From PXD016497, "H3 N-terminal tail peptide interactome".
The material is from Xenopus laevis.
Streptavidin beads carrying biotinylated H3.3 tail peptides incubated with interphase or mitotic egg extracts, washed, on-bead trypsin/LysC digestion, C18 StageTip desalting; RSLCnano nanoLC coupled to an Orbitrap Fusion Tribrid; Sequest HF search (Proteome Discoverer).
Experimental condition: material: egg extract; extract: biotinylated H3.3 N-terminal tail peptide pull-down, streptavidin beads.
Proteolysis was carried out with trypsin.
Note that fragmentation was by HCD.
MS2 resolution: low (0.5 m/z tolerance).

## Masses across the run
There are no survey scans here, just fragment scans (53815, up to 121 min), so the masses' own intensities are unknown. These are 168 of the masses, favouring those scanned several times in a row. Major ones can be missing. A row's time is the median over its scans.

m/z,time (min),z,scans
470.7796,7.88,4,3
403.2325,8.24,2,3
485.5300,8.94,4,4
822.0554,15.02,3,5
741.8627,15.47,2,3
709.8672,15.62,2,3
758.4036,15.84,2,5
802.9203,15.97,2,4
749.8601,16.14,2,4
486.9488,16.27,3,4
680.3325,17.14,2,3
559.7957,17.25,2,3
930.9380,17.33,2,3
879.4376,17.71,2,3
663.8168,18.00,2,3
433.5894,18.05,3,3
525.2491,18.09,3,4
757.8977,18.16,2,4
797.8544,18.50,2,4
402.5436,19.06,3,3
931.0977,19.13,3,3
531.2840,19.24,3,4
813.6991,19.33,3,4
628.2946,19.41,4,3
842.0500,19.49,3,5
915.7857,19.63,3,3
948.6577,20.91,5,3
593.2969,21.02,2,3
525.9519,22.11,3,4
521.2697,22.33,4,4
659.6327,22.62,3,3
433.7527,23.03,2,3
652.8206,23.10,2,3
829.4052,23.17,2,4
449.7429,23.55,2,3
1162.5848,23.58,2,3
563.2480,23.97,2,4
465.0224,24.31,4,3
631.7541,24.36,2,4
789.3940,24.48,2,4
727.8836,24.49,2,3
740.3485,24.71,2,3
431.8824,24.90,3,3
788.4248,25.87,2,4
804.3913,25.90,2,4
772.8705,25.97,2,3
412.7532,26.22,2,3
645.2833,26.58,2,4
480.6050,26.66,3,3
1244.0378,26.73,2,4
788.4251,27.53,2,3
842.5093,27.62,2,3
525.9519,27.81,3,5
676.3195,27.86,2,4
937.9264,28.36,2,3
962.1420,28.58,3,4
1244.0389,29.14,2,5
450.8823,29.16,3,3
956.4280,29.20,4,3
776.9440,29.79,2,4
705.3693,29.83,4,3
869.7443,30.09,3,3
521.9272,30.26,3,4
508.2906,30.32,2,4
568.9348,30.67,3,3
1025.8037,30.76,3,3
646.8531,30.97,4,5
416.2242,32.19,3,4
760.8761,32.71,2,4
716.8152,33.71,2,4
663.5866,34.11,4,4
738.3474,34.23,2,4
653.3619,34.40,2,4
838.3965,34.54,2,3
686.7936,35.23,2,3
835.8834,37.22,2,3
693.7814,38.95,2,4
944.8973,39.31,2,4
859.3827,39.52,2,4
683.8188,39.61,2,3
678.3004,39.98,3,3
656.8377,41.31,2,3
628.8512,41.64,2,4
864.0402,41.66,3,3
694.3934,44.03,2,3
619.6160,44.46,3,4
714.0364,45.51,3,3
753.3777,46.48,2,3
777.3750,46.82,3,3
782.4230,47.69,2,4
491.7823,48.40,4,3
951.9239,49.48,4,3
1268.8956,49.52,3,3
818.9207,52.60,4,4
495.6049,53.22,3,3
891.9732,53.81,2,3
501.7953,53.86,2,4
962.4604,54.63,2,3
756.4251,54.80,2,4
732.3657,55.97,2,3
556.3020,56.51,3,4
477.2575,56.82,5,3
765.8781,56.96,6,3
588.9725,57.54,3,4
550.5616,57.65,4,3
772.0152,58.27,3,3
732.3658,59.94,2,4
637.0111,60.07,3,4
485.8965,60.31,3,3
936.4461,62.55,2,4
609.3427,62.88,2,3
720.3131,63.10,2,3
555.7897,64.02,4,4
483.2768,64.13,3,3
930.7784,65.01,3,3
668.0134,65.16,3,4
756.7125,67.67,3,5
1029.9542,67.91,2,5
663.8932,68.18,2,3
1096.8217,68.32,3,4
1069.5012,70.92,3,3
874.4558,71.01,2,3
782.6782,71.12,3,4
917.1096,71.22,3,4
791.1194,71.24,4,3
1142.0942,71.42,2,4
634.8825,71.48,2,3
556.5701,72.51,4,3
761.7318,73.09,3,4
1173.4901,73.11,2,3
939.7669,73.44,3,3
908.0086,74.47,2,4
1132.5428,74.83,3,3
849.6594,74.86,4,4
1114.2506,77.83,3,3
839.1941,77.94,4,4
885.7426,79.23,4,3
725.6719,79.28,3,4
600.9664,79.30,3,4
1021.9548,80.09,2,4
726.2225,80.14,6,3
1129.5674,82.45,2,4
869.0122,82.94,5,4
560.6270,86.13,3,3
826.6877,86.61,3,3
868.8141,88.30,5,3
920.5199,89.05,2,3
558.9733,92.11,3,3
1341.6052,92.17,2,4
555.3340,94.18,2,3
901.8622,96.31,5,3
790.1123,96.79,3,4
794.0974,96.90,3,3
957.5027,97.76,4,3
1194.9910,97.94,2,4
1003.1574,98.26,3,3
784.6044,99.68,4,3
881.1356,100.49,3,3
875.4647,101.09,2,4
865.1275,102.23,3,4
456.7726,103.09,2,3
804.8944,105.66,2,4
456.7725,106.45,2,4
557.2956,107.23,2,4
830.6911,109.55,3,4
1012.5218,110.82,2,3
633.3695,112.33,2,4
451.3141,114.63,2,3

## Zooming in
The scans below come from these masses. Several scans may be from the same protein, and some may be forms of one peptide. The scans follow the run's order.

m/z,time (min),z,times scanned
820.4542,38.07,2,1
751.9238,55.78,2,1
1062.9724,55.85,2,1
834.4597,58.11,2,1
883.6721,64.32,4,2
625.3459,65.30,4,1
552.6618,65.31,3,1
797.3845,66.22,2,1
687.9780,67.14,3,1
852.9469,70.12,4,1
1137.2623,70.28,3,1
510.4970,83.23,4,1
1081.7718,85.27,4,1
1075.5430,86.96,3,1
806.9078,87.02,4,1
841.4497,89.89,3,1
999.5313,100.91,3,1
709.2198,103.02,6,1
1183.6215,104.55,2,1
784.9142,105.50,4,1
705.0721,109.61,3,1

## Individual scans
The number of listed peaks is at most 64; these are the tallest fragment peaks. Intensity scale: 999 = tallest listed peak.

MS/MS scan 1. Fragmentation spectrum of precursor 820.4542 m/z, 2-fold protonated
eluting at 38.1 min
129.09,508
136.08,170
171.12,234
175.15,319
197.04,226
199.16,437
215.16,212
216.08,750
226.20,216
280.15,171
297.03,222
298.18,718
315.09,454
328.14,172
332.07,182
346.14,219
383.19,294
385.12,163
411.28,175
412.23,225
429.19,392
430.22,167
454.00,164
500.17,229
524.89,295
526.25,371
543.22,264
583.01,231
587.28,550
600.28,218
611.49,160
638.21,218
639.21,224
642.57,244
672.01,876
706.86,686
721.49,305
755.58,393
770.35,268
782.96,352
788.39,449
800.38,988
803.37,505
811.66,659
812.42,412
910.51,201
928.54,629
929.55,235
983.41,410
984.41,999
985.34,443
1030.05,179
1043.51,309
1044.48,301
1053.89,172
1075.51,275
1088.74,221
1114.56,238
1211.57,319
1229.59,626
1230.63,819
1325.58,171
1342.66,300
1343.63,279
Labelled peaks: 800.38 (y7+); 672.01 (y12++); 298.18 (b3+); 811.66 (prec-H2O++); 928.54 (y8+); 1229.59 (y11+); 199.16 (b2+); 526.25 (b5+); 175.15 (y1+); 1043.51 (y9+); 721.49 (y13++); 1342.66 (y12+); 383.19 (a4+); 1343.63 (y12+ iso1); 1114.56 (y10+); 929.55 (y8+ iso1); 171.12 (a2+); 910.51 (y8-H2O+); 411.28 (b4+); 280.15 (b3-H2O+)
Top hit: TPVIDADKPISSQLR
ID confidence: 0.99
Protein: Cytoplasmic dynein 1 heavy chain 1 (dync1h1.L, A0A1L8F9X9)

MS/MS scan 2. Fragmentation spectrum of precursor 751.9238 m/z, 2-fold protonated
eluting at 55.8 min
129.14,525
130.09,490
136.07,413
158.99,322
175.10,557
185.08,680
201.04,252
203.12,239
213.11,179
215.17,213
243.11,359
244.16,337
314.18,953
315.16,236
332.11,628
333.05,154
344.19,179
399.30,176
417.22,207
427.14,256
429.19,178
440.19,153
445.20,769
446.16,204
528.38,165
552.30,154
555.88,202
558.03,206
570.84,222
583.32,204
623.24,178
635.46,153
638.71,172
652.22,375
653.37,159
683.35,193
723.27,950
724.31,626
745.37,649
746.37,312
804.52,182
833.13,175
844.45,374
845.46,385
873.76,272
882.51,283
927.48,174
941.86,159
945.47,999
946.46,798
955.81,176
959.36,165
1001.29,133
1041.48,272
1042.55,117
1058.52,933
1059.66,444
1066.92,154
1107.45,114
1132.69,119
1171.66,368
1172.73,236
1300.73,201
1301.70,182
Labelled peaks: 945.47 (y9+); 314.18 (b3-H2O+); 1058.52 (y10+ or b10+); 445.20 (y4+ or b4+); 185.08 (b2-H2O+); 745.37 (y7+); 332.11 (b3+); 175.10 (a2+); 129.14 (y1-H2O+); 844.45 (y8+); 1171.66 (y11+); 243.11 (y2-NH3+); 746.37 (y7+ iso1); 1041.48 (b10-NH3+); 427.14 (b4-H2O+); 203.12 (b2+); 1172.73 (y11+ iso1); 417.22 (a4+); 1300.73 (y12+); 1301.70 (y12+ iso1); 927.48 (y9-H2O+); 959.36 (b9+); 1042.55 (b10-NH3+ iso1)
Top hit: TTEILTVNSVGQLK
ID confidence: 0.99
Protein: MGC154553 protein (nup43.S, Q05AW3)

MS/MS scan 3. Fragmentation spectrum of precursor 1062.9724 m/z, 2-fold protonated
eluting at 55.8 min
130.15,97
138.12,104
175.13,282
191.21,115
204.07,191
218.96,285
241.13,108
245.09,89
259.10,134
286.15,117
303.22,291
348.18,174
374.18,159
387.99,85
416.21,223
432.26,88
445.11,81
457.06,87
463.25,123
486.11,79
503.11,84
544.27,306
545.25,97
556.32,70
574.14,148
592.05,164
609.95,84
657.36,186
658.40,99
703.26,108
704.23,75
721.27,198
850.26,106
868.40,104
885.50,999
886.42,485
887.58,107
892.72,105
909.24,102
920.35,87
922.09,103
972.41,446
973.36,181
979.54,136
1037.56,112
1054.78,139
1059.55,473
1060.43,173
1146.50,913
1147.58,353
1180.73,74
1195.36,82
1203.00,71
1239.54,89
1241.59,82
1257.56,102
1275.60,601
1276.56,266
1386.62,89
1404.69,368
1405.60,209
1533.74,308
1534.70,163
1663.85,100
Labelled peaks: 885.50 (y7+); 1146.50 (y10+); 1275.60 (y11+); 886.42 (y7+ iso1); 1059.55 (y9+); 972.41 (y8+); 1404.69 (y12+); 1147.58 (y10+ iso1); 1533.74 (y13+); 544.27 (y4+); 303.22 (y2+); 218.96 (b2+); 175.13 (y1+); 1276.56 (y11+ iso1); 416.21 (y3+); 1405.60 (y12+ iso1); 721.27 (b6+); 657.36 (y5+); 973.36 (y8+ iso1); 348.18 (b3+); 1060.43 (y9+ iso1); 1534.70 (y13+ iso1); 574.14 (b5-H2O+); 463.25 (b4+); 286.15 (y2-NH3+); 191.21 (a2+); 703.26 (b6-H2O+); 850.26 (b7+); 868.40 (y7-NH3+); 1257.56 (y11-H2O+); 658.40 (y5+ iso1); 545.25 (y4+ iso1); 1386.62 (y12-H2O+); 445.11 (b4-H2O+)
Top hit: FAEDEEEESSSPMLQIQR
ID confidence: 0.99
Protein: a variant or close relative of Cytoplasmic dynein 1 heavy chain 1 (dync1h1.L, A0A1L8F9X9)

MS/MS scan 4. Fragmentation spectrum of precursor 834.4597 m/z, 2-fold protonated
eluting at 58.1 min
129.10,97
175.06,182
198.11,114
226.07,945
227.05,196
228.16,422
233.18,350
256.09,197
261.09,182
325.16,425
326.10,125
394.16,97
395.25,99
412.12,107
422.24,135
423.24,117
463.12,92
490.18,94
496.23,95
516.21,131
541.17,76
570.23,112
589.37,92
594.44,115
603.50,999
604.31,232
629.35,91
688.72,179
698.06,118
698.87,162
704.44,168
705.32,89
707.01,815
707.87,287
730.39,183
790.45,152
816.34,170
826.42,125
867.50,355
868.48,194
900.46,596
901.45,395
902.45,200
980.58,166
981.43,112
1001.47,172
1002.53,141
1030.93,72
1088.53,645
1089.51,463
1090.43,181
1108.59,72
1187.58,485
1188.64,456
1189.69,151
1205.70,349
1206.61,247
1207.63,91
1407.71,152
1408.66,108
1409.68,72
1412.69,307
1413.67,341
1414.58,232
Labelled peaks: 603.50 (y10++); 867.50 (y7+); 233.18 (a2+); 1205.70 (y10+); 1206.61 (y10+ iso1); 868.48 (y7+ iso1); 730.39 (y6+); 261.09 (b2+); 175.06 (y1+); 704.44 (y12++); 980.58 (y8+); 1407.71 (y12+); 516.21 (y4+); 981.43 (y8+ iso1); 1408.66 (y12+ iso1); 463.12 (b4+); 629.35 (y5+); 1108.59 (y9+)
Top hit: FLSDPQIHTILVER
ID confidence: 0.99
Protein: Cytoplasmic dynein 1 heavy chain 1 (dync1h1.L, A0A1L8F9X9)

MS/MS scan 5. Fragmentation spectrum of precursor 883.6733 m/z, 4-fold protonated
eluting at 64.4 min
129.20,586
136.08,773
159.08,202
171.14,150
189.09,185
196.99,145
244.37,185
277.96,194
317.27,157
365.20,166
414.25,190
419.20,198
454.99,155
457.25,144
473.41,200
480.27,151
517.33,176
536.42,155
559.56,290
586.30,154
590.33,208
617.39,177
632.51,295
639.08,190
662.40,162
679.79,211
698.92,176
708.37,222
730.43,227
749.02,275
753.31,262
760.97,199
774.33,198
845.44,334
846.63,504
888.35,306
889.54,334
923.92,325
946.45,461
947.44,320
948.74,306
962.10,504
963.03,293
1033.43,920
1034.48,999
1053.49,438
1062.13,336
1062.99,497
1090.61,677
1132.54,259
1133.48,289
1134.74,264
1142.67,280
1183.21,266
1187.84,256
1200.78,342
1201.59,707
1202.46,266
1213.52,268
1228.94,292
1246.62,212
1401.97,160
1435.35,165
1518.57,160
Labelled peaks: 1033.43 (y9+); 136.08 (imm(Y)); 129.20 (y1-H2O+); 962.10 (b17++); 946.45 (y8+); 1200.78 (b21++); 1062.13 (b19++); 845.44 (y7+); 947.44 (y8+ iso1); 888.35 (b16++); 749.02 (y13++); 1134.74 (b20-H2O++); 1132.54 (y10+); 730.43 (y6+); 708.37 (b19+++); 1246.62 (y11+); 159.08 (y3++); 473.41 (b9++); 189.09 (b2+); 617.39 (y5+); 517.33 (y9++); 1401.97 (b25++); 1518.57 (b14+); 317.27 (y3+); 586.30 (y15+++); 480.27 (y4+); 171.14 (b2-H2O+)
Top hit: STLKEDVGDEGEEEKEFISYNVSTDIHYGLK
ID confidence: 0.99
Protein: a variant or close relative of Cytoplasmic dynein 1 heavy chain 1 (dync1h1.L, A0A1L8F9X9)

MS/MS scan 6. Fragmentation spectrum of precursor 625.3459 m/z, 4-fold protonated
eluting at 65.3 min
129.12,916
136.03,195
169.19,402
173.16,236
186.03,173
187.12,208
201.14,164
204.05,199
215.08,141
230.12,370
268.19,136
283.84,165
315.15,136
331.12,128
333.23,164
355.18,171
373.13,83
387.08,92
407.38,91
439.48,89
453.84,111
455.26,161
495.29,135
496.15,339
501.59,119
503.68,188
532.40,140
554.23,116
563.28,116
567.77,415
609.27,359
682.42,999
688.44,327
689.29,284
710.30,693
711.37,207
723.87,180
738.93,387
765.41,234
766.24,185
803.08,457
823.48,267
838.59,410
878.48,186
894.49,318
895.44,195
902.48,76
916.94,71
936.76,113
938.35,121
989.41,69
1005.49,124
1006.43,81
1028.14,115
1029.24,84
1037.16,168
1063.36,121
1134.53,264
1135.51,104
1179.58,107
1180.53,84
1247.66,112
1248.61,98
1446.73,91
Labelled peaks: 682.42 (b13++); 129.12 (y1-H2O+); 710.30 (y6+); 803.08 (b15++); 838.59 (b16++); 738.93 (b14++); 230.12 (b2+); 609.27 (y5+); 496.15 (y4+); 894.49 (y8+); 823.48 (y7+); 187.12 (y2-NH3+); 711.37 (y6+ iso1); 204.05 (y2+); 136.03 (imm(Y)); 895.44 (y8+ iso1); 723.87 (y13-H2O++); 186.03 (y2-H2O+); 1037.16 (y19++); 333.23 (y3+); 455.26 (b13+++); 315.15 (y3-H2O+); 1005.49 (y9-NH3+); 554.23 (b6+); 1028.14 (y19-H2O++); 1446.73 (y13-H2O+); 1006.43 (y9-NH3+ iso1)
Top hit: TKPVAGNLRPEEALQALTIYEGK
ID confidence: 0.99
Protein: a variant or close relative of Cytoplasmic dynein 1 heavy chain 1 (dync1h1.L, A0A1L8F9X9)

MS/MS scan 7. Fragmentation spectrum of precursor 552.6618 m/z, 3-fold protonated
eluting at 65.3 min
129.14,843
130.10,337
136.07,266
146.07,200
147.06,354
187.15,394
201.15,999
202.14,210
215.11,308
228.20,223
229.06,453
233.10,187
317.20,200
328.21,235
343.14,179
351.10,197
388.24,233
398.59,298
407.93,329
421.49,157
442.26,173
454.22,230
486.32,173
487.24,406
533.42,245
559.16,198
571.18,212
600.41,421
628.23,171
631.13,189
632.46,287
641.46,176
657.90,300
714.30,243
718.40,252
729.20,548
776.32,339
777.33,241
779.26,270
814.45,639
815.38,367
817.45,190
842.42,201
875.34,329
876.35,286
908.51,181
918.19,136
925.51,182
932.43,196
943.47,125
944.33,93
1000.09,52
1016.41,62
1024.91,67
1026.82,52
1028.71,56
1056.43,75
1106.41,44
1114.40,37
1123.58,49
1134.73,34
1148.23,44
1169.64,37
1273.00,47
Labelled peaks: 201.15 (a2+); 129.14 (y1-H2O+); 814.45 (y8+); 729.20 (b6+); 229.06 (b2+); 600.41 (y6+); 487.24 (y5+); 815.38 (y8+ iso1); 147.06 (y1+); 407.93 (y8++); 779.26 (y14++); 714.30 (y13++); 388.24 (y4+); 842.42 (b7+); 317.20 (y3+); 628.23 (b5+); 421.49 (b7++); 943.47 (b8+); 944.33 (b8+ iso1); 1056.43 (b9+); 1028.71 (y10+); 1169.64 (b10+)
Top hit: VEERNTITLLVAGLK
ID confidence: 0.99
Protein: a variant or close relative of Cytoplasmic dynein 1 heavy chain 1 (dync1h1.L, A0A1L8F9X9)

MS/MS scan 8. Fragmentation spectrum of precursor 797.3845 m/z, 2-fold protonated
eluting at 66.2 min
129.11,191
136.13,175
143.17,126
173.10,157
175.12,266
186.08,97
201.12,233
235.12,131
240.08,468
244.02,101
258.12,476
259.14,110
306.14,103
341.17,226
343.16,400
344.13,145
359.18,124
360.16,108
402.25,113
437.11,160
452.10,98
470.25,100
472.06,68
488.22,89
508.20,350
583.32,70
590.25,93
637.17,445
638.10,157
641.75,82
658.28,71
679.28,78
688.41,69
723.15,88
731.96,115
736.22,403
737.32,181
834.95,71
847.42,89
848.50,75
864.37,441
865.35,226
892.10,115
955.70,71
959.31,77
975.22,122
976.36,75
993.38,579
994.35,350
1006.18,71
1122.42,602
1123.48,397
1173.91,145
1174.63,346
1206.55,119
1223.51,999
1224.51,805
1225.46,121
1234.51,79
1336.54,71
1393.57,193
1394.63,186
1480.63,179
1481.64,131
Labelled peaks: 1223.51 (y10+); 1224.51 (y10+ iso1); 1122.42 (y9+); 993.38 (y8+); 258.12 (b3+); 240.08 (b3-H2O+); 637.17 (y5+); 864.37 (y7+); 736.22 (y6+); 343.16 (a4+); 1123.48 (y9+ iso1); 508.20 (y4+); 994.35 (y8+ iso1); 175.12 (y1+); 201.12 (b2+); 865.35 (y7+ iso1); 1393.57 (y12+); 1394.63 (y12+ iso1); 737.32 (y6+ iso1); 1480.63 (y13+); 437.11 (y3+); 173.10 (a2+); 638.10 (y5+ iso1); 1481.64 (y13+ iso1); 1206.55 (y10-NH3+); 731.96 (y13-H2O++); 306.14 (y2+); 847.42 (y7-NH3+); 488.22 (y8-H2O++); 1336.54 (y11+); 583.32 (b6-H2O+); 688.41 (y12-H2O++); 472.06 (b5+)
Top hit: ISGLTEEQVEAMMR
ID confidence: 0.99
Protein: Cytoplasmic dynein 1 heavy chain 1 (dync1h1.L, A0A1L8F9X9)

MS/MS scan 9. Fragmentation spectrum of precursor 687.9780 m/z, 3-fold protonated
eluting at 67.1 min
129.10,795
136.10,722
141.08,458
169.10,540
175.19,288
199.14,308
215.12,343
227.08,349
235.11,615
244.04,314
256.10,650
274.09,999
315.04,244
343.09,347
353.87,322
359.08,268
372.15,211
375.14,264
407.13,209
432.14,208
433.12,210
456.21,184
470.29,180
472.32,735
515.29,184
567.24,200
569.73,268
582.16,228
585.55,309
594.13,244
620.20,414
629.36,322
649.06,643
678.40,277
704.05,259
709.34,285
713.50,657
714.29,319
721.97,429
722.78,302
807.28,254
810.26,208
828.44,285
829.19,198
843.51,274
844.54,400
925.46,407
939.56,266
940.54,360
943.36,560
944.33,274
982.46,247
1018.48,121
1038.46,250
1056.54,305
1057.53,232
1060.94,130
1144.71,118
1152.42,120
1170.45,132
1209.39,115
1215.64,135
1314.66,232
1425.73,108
Labelled peaks: 274.09 (y3+); 472.32 (b8++); 713.50 (b6+ or b13-H2O++); 235.11 (b2+); 943.36 (b8+ or b17++); 925.46 (b8-H2O+); 629.36 (b11++); 244.04 (b4++); 585.55 (b10++); 1056.54 (b9+); 828.44 (b7+); 843.51 (b15++); 359.08 (y4-H2O+); 1038.46 (b9-H2O+); 1057.53 (b9+ iso1); 1314.66 (b12+); 582.16 (b5-H2O+); 372.15 (b3+); 810.26 (b7-H2O+); 1170.45 (b10+)
Top hit: HPHDIIDDINSGELECPAS
ID confidence: 0.99
Protein: Large ribosomal subunit protein uL11 (rpl12.L, A0A8J0TIB3)

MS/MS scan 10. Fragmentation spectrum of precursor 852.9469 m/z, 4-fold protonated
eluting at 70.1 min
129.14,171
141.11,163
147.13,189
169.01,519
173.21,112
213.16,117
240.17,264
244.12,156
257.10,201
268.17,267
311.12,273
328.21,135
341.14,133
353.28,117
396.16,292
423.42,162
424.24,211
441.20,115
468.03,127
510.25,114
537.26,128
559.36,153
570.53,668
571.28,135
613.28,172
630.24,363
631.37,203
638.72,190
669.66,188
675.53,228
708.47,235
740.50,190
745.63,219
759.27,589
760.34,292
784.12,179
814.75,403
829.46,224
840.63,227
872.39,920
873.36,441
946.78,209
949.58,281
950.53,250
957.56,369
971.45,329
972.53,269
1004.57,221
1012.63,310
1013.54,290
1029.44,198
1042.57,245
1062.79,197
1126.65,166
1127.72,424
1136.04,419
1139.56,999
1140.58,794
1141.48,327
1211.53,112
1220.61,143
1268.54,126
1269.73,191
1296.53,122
Labelled peaks: 1139.56 (y11+); 872.39 (y8+); 1140.58 (y11+ iso1); 570.53 (y11++); 759.27 (y7+); 873.36 (y8+ iso1); 1136.04 (b20++); 957.56 (b17++); 630.24 (y6+); 971.45 (y9+); 1012.63 (b18-H2O++); 760.34 (y7+ iso1); 311.12 (b3-NH3+); 1042.57 (y10+); 257.10 (b2+); 147.13 (y1+); 613.28 (y6-NH3+); 1126.65 (b20-H2O++); 559.36 (y5+); 328.21 (b3+); 537.26 (b5-NH3+); 1268.54 (y12+); 1296.53 (b12-NH3+); 441.20 (b4+)
Top hit: QQAIIADKQMSVKEDLDQVEPAVIEAQNAVK
ID confidence: 0.99
Protein: Cytoplasmic dynein 1 heavy chain 1 (dync1h1.L, A0A1L8F9X9)

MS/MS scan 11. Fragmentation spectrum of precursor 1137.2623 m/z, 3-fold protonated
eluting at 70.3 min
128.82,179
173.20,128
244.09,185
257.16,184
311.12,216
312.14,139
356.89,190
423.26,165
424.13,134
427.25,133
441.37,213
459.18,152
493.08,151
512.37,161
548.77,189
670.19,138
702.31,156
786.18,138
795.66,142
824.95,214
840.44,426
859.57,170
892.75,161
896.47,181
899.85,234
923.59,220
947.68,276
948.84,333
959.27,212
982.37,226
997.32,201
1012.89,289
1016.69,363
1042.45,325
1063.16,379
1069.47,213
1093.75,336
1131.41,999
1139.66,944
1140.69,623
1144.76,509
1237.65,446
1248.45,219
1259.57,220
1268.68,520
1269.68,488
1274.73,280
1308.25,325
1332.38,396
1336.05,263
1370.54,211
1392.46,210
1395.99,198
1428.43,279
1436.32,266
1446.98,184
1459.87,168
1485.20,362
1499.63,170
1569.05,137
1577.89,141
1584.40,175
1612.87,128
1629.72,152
Labelled peaks: 1139.66 (y11+); 1140.69 (y11+ iso1); 1268.68 (y12+); 1269.68 (y12+ iso1); 1485.20 (y27++); 1042.45 (y10+); 1428.43 (y26++); 899.85 (b16++); 311.12 (b3-NH3+); 441.37 (b4+); 257.16 (b2+); 423.26 (b4-H2O+); 786.18 (b14++)
Top hit: QQAIIADKQMSVKEDLDQVEPAVIEAQNAVK at M+1
ID confidence: 0.75
Protein: Cytoplasmic dynein 1 heavy chain 1 (dync1h1.L, A0A1L8F9X9), if the peptide is right

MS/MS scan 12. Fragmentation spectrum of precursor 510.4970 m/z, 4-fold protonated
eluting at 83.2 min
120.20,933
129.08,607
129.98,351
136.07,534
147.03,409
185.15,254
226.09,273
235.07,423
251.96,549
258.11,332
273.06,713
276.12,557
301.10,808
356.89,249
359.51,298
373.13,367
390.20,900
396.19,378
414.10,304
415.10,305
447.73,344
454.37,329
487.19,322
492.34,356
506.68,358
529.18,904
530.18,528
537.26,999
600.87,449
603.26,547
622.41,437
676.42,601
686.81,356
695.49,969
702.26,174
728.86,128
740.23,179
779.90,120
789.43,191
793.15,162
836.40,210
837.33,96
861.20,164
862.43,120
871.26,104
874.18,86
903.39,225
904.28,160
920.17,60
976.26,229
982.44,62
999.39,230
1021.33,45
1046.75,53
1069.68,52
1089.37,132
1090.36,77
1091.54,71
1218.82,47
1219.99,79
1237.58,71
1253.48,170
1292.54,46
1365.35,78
Labelled peaks: 537.26 (y4+); 695.49 (b11++); 120.20 (imm(F)); 529.18 (b4+); 390.20 (y3+); 301.10 (b2+); 273.06 (a2+); 129.08 (y1-H2O+); 676.42 (b5+); 276.12 (y2+); 136.07 (imm(Y)); 147.03 (y1+); 396.19 (b3-H2O+); 414.10 (b3+); 999.39 (y8+); 903.39 (b7+); 836.40 (y7+); 789.43 (b6+); 904.28 (b7+ iso1); 837.33 (y7+ iso1); 982.44 (y8-NH3+)
Top hit: HYLDFINHYADLFNEK
ID confidence: 0.99
Protein: Cytoplasmic dynein 1 heavy chain 1 (dync1h1.L, A0A1L8F9X9)

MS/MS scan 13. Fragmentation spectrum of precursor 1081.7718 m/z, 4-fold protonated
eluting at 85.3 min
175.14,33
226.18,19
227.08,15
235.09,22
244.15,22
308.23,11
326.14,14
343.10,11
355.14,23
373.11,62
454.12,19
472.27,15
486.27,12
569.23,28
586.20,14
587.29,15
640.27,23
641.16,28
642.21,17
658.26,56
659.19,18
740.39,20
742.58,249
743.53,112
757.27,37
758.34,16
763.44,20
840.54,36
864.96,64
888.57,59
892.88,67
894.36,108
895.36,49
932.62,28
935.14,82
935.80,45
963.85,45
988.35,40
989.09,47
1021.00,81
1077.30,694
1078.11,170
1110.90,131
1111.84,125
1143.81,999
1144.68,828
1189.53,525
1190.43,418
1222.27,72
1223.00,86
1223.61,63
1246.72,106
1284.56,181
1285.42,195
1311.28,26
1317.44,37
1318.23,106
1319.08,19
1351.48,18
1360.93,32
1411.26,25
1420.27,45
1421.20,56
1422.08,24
Labelled peaks: none
Top hit: not identified

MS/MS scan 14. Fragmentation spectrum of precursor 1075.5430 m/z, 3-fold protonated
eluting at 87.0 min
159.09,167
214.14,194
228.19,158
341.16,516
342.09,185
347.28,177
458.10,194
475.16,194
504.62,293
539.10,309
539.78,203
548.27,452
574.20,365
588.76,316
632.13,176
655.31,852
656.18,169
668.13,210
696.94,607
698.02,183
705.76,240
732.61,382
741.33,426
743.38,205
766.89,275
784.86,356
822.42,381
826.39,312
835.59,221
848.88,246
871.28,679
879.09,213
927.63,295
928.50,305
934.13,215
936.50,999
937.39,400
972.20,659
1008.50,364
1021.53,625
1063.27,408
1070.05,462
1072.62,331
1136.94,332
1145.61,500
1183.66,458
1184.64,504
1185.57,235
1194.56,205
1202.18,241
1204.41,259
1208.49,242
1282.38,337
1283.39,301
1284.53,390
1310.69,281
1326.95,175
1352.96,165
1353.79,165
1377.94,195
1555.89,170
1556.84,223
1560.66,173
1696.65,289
Labelled peaks: 936.50 (b17++); 655.31 (b11++); 871.28 (b7+ or y24+++); 972.20 (b18++); 1021.53 (b19++); 1145.61 (b21++); 1183.66 (y10+); 548.27 (b9++); 741.33 (b13++); 822.42 (y7+); 574.20 (y5+); 1008.50 (b8+); 784.86 (b14++); 1282.38 (y11+); 826.39 (b15-H2O++); 1283.39 (y11+ iso1); 927.63 (b17-H2O++); 504.62 (b8++); 1202.18 (b22++); 705.76 (b12++); 835.59 (b15++ or b23+++); 879.09 (b16++); 1194.56 (b10+); 743.38 (b6+); 458.10 (y4-NH3+); 475.16 (y4+); 347.28 (y3+); 1560.66 (y28-NH3++ or y28-H2O++); 1555.89 (y14+); 1353.79 (y12+)
Top hit: SRQELEQHSVDTASTSDAVTFITFVQSLK
ID confidence: 0.99
Protein: a variant or close relative of Cytoplasmic dynein 1 heavy chain 1 (dync1h1.L, A0A1L8F9X9)

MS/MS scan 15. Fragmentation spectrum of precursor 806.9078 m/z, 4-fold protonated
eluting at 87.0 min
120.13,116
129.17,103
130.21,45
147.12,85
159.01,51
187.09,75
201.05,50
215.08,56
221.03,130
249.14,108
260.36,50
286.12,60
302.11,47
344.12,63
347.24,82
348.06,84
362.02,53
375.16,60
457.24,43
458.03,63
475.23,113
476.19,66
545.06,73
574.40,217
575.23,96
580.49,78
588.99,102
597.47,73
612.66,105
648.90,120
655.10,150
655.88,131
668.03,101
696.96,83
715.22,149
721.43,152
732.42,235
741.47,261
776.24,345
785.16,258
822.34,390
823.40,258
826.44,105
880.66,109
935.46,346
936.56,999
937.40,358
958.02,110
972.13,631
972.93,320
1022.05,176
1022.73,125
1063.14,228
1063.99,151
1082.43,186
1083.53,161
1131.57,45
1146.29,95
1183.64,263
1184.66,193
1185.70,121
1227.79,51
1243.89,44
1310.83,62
Same neutral mass as scan 14, in a different charge state and at about the same time. Shared peaks include that scan's b14++, b17++, b18++, y3+, y4+, y5+, y7+ and y10+.
Labelled peaks: 936.56 (b17++); 972.13 (b18++); 822.34 (y7+); 935.46 (y8+); 776.24 (b14-H2O++ or b14-NH3++); 1183.64 (y10+); 741.47 (b13++); 785.16 (b14++); 823.40 (y7+ iso1); 1063.14 (b20-H2O++); 574.40 (y5+); 1184.66 (y10+ iso1); 1082.43 (y9+); 1083.53 (y9+ iso1); 721.43 (y6+); 715.22 (b20+++ or a6+); 120.13 (imm(F)); 475.23 (y4+); 826.44 (b15-H2O++); 129.17 (y1-H2O+); 575.23 (y5+ iso1); 147.12 (y1+); 347.24 (y3+); 344.12 (a3+); 260.36 (y2+); 457.24 (y4-H2O+)
Top hit: SRQELEQHSVDTASTSDAVTFITFVQSLK
ID confidence: 0.99
Protein: a variant or close relative of Cytoplasmic dynein 1 heavy chain 1 (dync1h1.L, A0A1L8F9X9)

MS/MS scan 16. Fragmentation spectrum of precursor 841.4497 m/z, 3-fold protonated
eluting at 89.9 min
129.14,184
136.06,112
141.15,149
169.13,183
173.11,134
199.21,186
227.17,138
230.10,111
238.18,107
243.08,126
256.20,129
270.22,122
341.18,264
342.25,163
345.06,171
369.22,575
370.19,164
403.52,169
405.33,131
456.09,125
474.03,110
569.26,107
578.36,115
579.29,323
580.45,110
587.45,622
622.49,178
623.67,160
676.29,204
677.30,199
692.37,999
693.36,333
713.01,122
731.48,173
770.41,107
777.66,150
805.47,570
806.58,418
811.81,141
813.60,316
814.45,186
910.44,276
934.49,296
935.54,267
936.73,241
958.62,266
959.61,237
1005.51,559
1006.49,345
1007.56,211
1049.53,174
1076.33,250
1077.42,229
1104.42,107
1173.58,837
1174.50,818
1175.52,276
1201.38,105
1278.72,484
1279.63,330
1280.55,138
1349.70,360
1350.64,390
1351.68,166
Labelled peaks: 692.37 (b6+); 1173.58 (y11+); 587.45 (y11++); 369.22 (b3+); 805.47 (y7+ or b7+); 1005.51 (y9+); 1278.72 (b12+); 1349.70 (b13+); 1006.49 (y9+ iso1); 693.36 (b6+ iso1); 1279.63 (b12+ iso1); 579.29 (b5+); 934.49 (b8+); 958.62 (b19-H2O++); 341.18 (a3+); 1076.33 (y10+); 676.29 (y6+); 129.14 (a1+ or y1-H2O+); 1049.53 (b9+); 403.52 (b7++ or y7++); 370.19 (b3+ iso1); 405.33 (y3+); 270.22 (b2+); 580.45 (b5+ iso1)
Top hit: RLVPLLLEDGGDAPASLESALEEK
ID confidence: 0.99
Protein: Cytoplasmic dynein 1 heavy chain 1 (dync1h1.L, A0A1L8F9X9)

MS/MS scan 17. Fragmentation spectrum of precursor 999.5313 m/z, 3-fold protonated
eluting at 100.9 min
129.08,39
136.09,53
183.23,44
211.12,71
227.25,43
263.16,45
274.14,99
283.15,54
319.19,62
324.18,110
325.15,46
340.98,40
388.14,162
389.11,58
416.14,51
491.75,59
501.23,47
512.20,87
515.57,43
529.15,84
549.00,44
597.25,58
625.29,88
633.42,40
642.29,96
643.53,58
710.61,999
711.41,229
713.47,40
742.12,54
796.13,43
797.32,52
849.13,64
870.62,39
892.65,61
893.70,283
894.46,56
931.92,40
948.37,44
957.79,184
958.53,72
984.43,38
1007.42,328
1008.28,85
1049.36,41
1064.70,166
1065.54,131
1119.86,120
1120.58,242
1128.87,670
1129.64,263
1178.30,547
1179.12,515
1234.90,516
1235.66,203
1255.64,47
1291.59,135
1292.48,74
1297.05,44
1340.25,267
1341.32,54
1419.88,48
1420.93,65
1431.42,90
Labelled peaks: 710.61 (y12++); 1128.87 (y19++); 1178.30 (y20++); 1234.90 (y21++); 1007.42 (y17++); 957.79 (y16++); 1064.70 (y18++); 388.14 (a4+); 1291.59 (y22++); 1119.86 (y19-H2O++); 274.14 (y2+); 642.29 (b6+); 625.29 (b6-NH3+); 512.20 (b5-NH3+); 529.15 (b5+); 319.19 (b3+); 491.75 (y8++); 136.09 (imm(Y)); 416.14 (b4+); 1419.88 (y12+); 549.00 (y9++); 713.47 (a7+); 984.43 (b9+)
Top hit: FGNPLLVQDVESYDPILNPVLNREVR
ID confidence: 0.99
Protein: Cytoplasmic dynein 1 heavy chain 1 (dync1h1.L, A0A1L8F9X9)

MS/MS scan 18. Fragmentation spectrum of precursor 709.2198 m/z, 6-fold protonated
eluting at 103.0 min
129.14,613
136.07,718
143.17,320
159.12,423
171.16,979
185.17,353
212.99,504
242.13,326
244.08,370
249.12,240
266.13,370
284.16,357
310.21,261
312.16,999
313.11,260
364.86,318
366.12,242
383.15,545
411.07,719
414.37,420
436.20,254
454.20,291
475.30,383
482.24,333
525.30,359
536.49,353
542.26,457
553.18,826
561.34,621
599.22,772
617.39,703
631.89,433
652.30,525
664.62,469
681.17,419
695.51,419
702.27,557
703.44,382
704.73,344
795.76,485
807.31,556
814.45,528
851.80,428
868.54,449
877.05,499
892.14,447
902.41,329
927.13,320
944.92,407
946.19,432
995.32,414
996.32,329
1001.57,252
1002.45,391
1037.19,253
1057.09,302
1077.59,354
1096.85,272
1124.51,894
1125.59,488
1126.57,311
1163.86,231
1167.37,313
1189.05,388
Labelled peaks: 1124.51 (y12+); 553.18 (b6+); 599.22 (y7+); 136.07 (imm(Y)); 702.27 (y8+); 652.30 (b7+); 1125.59 (y12+ iso1); 542.26 (y6+); 159.12 (imm(W)); 242.13 (b3+); 454.20 (b5+); 436.20 (b5-H2O+)
Top hit: VAAPDVVVPTLDTVRHEALLYTWLAEHKPLVLCGPPGSGK at M+1
ID confidence: 0.90
Protein: Cytoplasmic dynein 1 heavy chain 1 (dync1h1.L, A0A1L8F9X9)

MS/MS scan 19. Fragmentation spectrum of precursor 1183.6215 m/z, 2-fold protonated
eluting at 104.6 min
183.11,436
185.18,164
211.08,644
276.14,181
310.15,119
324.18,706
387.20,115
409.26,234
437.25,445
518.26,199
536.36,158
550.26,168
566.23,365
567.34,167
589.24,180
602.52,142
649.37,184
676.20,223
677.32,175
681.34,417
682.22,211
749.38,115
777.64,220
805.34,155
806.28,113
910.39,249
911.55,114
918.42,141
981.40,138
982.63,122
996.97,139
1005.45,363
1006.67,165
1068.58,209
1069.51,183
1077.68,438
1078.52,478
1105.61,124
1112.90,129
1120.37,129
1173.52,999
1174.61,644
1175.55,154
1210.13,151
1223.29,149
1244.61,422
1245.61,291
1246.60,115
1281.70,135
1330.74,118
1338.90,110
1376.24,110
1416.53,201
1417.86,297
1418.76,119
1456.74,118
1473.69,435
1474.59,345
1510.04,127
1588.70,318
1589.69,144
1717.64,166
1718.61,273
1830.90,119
Compared with scan 16, the neutral mass is about 156.10 Da lighter. Shared peaks include scan 16's y6+, y9+ and y11+. Moved by the same mass: scan 16's b6+ to 536.36 (b5+ here).
Labelled peaks: 1173.52 (y11+); 1077.68 (y21++); 1473.69 (y15+); 1244.61 (y12+); 1005.45 (y9+); 1474.59 (y15+ iso1); 1588.70 (y16+); 1245.61 (y12+ iso1); 676.20 (y6+); 1068.58 (y21-H2O++); 1416.53 (y14+); 518.26 (y4+); 649.37 (b6+); 276.14 (y2+); 589.24 (y5+); 1717.64 (y17+); 185.18 (a2+); 536.36 (b5+); 805.34 (y7+); 1589.69 (y16+ iso1); 918.42 (y8+); 310.15 (b3+); 1830.90 (y18+ or b19-H2O+); 387.20 (y3-H2O+)
Top hit: LVPLLLEDGGDAPASLESALEEK
ID confidence: 0.99
Protein: Cytoplasmic dynein 1 heavy chain 1 (dync1h1.L, A0A1L8F9X9)

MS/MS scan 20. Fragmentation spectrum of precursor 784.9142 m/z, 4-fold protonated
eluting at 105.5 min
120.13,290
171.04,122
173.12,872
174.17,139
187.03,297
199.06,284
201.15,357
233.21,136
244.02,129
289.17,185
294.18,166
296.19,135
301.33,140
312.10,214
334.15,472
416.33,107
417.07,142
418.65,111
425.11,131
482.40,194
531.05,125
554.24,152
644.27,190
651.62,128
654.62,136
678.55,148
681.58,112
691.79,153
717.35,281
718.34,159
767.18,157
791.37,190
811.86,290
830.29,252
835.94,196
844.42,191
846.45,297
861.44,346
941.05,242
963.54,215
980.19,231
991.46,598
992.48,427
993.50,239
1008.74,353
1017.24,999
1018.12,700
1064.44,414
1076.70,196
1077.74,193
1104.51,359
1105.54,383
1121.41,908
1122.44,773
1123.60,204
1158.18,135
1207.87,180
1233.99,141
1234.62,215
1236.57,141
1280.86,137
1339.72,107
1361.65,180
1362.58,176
Labelled peaks: 1017.24 (y18++); 173.12 (a2+); 991.46 (b8+); 992.48 (b8+ iso1); 1104.51 (b9+); 201.15 (b2+); 861.44 (y15++); 846.45 (y7+); 811.86 (y14++); 120.13 (imm(F)); 844.42 (b7+); 644.27 (y5+); 1361.65 (y12+); 1362.58 (y12+ iso1); 678.55 (y18+++); 301.33 (b5++); 296.19 (b3-H2O+); 681.58 (y12++)
Top hit: SIIMRENFIPTIVNFSADEISDVIREK
ID confidence: 0.90
Protein: a variant or close relative of Cytoplasmic dynein 1 heavy chain 1 (dync1h1.L, A0A1L8F9X9)

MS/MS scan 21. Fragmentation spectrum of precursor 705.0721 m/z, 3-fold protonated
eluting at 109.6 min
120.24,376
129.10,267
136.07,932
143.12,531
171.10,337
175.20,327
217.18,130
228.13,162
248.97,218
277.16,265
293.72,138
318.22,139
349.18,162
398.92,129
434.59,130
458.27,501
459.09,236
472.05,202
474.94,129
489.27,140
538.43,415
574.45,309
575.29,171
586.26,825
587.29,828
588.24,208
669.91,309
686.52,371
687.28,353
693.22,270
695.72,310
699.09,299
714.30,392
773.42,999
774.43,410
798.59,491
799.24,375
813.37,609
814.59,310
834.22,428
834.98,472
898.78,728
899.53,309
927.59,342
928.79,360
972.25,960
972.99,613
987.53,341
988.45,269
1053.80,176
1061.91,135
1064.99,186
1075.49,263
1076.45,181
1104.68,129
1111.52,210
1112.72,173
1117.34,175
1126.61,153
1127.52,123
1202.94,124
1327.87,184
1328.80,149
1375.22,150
Labelled peaks: 773.42 (y7+); 972.25 (y17++); 587.29 (y5+); 898.78 (y16++); 143.12 (a2+); 458.27 (y4+); 798.59 (y14++); 834.22 (y15++); 774.43 (y7+ iso1); 714.30 (b13++); 120.24 (imm(F)); 686.52 (y6+); 987.53 (y9+); 171.10 (b2+); 175.20 (y1+); 699.09 (prec-H2O+++); 988.45 (y9+ iso1); 588.24 (y5+ iso1); 1126.61 (b10+); 318.22 (b3+); 1127.52 (b10+ iso1)
Top hit: GIFEALRPLETLSVEGLIR
ID confidence: 0.99
Protein: Cytoplasmic dynein 1 heavy chain 1 (dync1h1.L, A0A1L8F9X9)

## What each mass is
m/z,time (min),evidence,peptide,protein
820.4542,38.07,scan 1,TPVIDADKPISSQLR,dync1h1.L
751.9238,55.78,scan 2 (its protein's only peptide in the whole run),TTEILTVNSVGQLK,nup43.S (rests on one peptide)
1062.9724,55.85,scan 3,FAEDEEEESSSPMLQIQR,a variant or close relative of dync1h1.L
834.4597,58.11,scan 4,FLSDPQIHTILVER,dync1h1.L
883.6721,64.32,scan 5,STLKEDVGDEGEEEKEFISYNVSTDIHYGLK,a variant or close relative of dync1h1.L
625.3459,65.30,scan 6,TKPVAGNLRPEEALQALTIYEGK,a variant or close relative of dync1h1.L
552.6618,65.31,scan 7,VEERNTITLLVAGLK,a variant or close relative of dync1h1.L
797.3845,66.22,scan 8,ISGLTEEQVEAMMR,dync1h1.L
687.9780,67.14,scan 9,HPHDIIDDINSGELECPAS,rpl12.L
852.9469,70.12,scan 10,QQAIIADKQMSVKEDLDQVEPAVIEAQNAVK,dync1h1.L
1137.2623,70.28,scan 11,QQAIIADKQMSVKEDLDQVEPAVIEAQNAVK at M+1 (uncertain),"dync1h1.L, if the peptide is right"
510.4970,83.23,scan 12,HYLDFINHYADLFNEK,dync1h1.L
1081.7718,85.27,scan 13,unknown,-
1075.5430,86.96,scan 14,SRQELEQHSVDTASTSDAVTFITFVQSLK,a variant or close relative of dync1h1.L
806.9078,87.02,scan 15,SRQELEQHSVDTASTSDAVTFITFVQSLK,a variant or close relative of dync1h1.L
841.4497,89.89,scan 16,RLVPLLLEDGGDAPASLESALEEK,dync1h1.L
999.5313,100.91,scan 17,FGNPLLVQDVESYDPILNPVLNREVR,dync1h1.L
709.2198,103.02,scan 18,VAAPDVVVPTLDTVRHEALLYTWLAEHKPLVLCGPPGSGK at M+1,dync1h1.L
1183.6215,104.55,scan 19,LVPLLLEDGGDAPASLESALEEK,dync1h1.L
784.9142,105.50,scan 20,SIIMRENFIPTIVNFSADEISDVIREK,a variant or close relative of dync1h1.L
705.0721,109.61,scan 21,GIFEALRPLETLSVEGLIR,dync1h1.L

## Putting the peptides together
- Scans 1, 3, 4, 5, 6, 7, 8, 10, 12, 14, 15, 16, 17, 18, 19, 20 and 21: 16 peptides of Cytoplasmic dynein 1 heavy chain 1 (dync1h1.L, A0A1L8F9X9) or of its close relatives. Scan 11 may belong here too.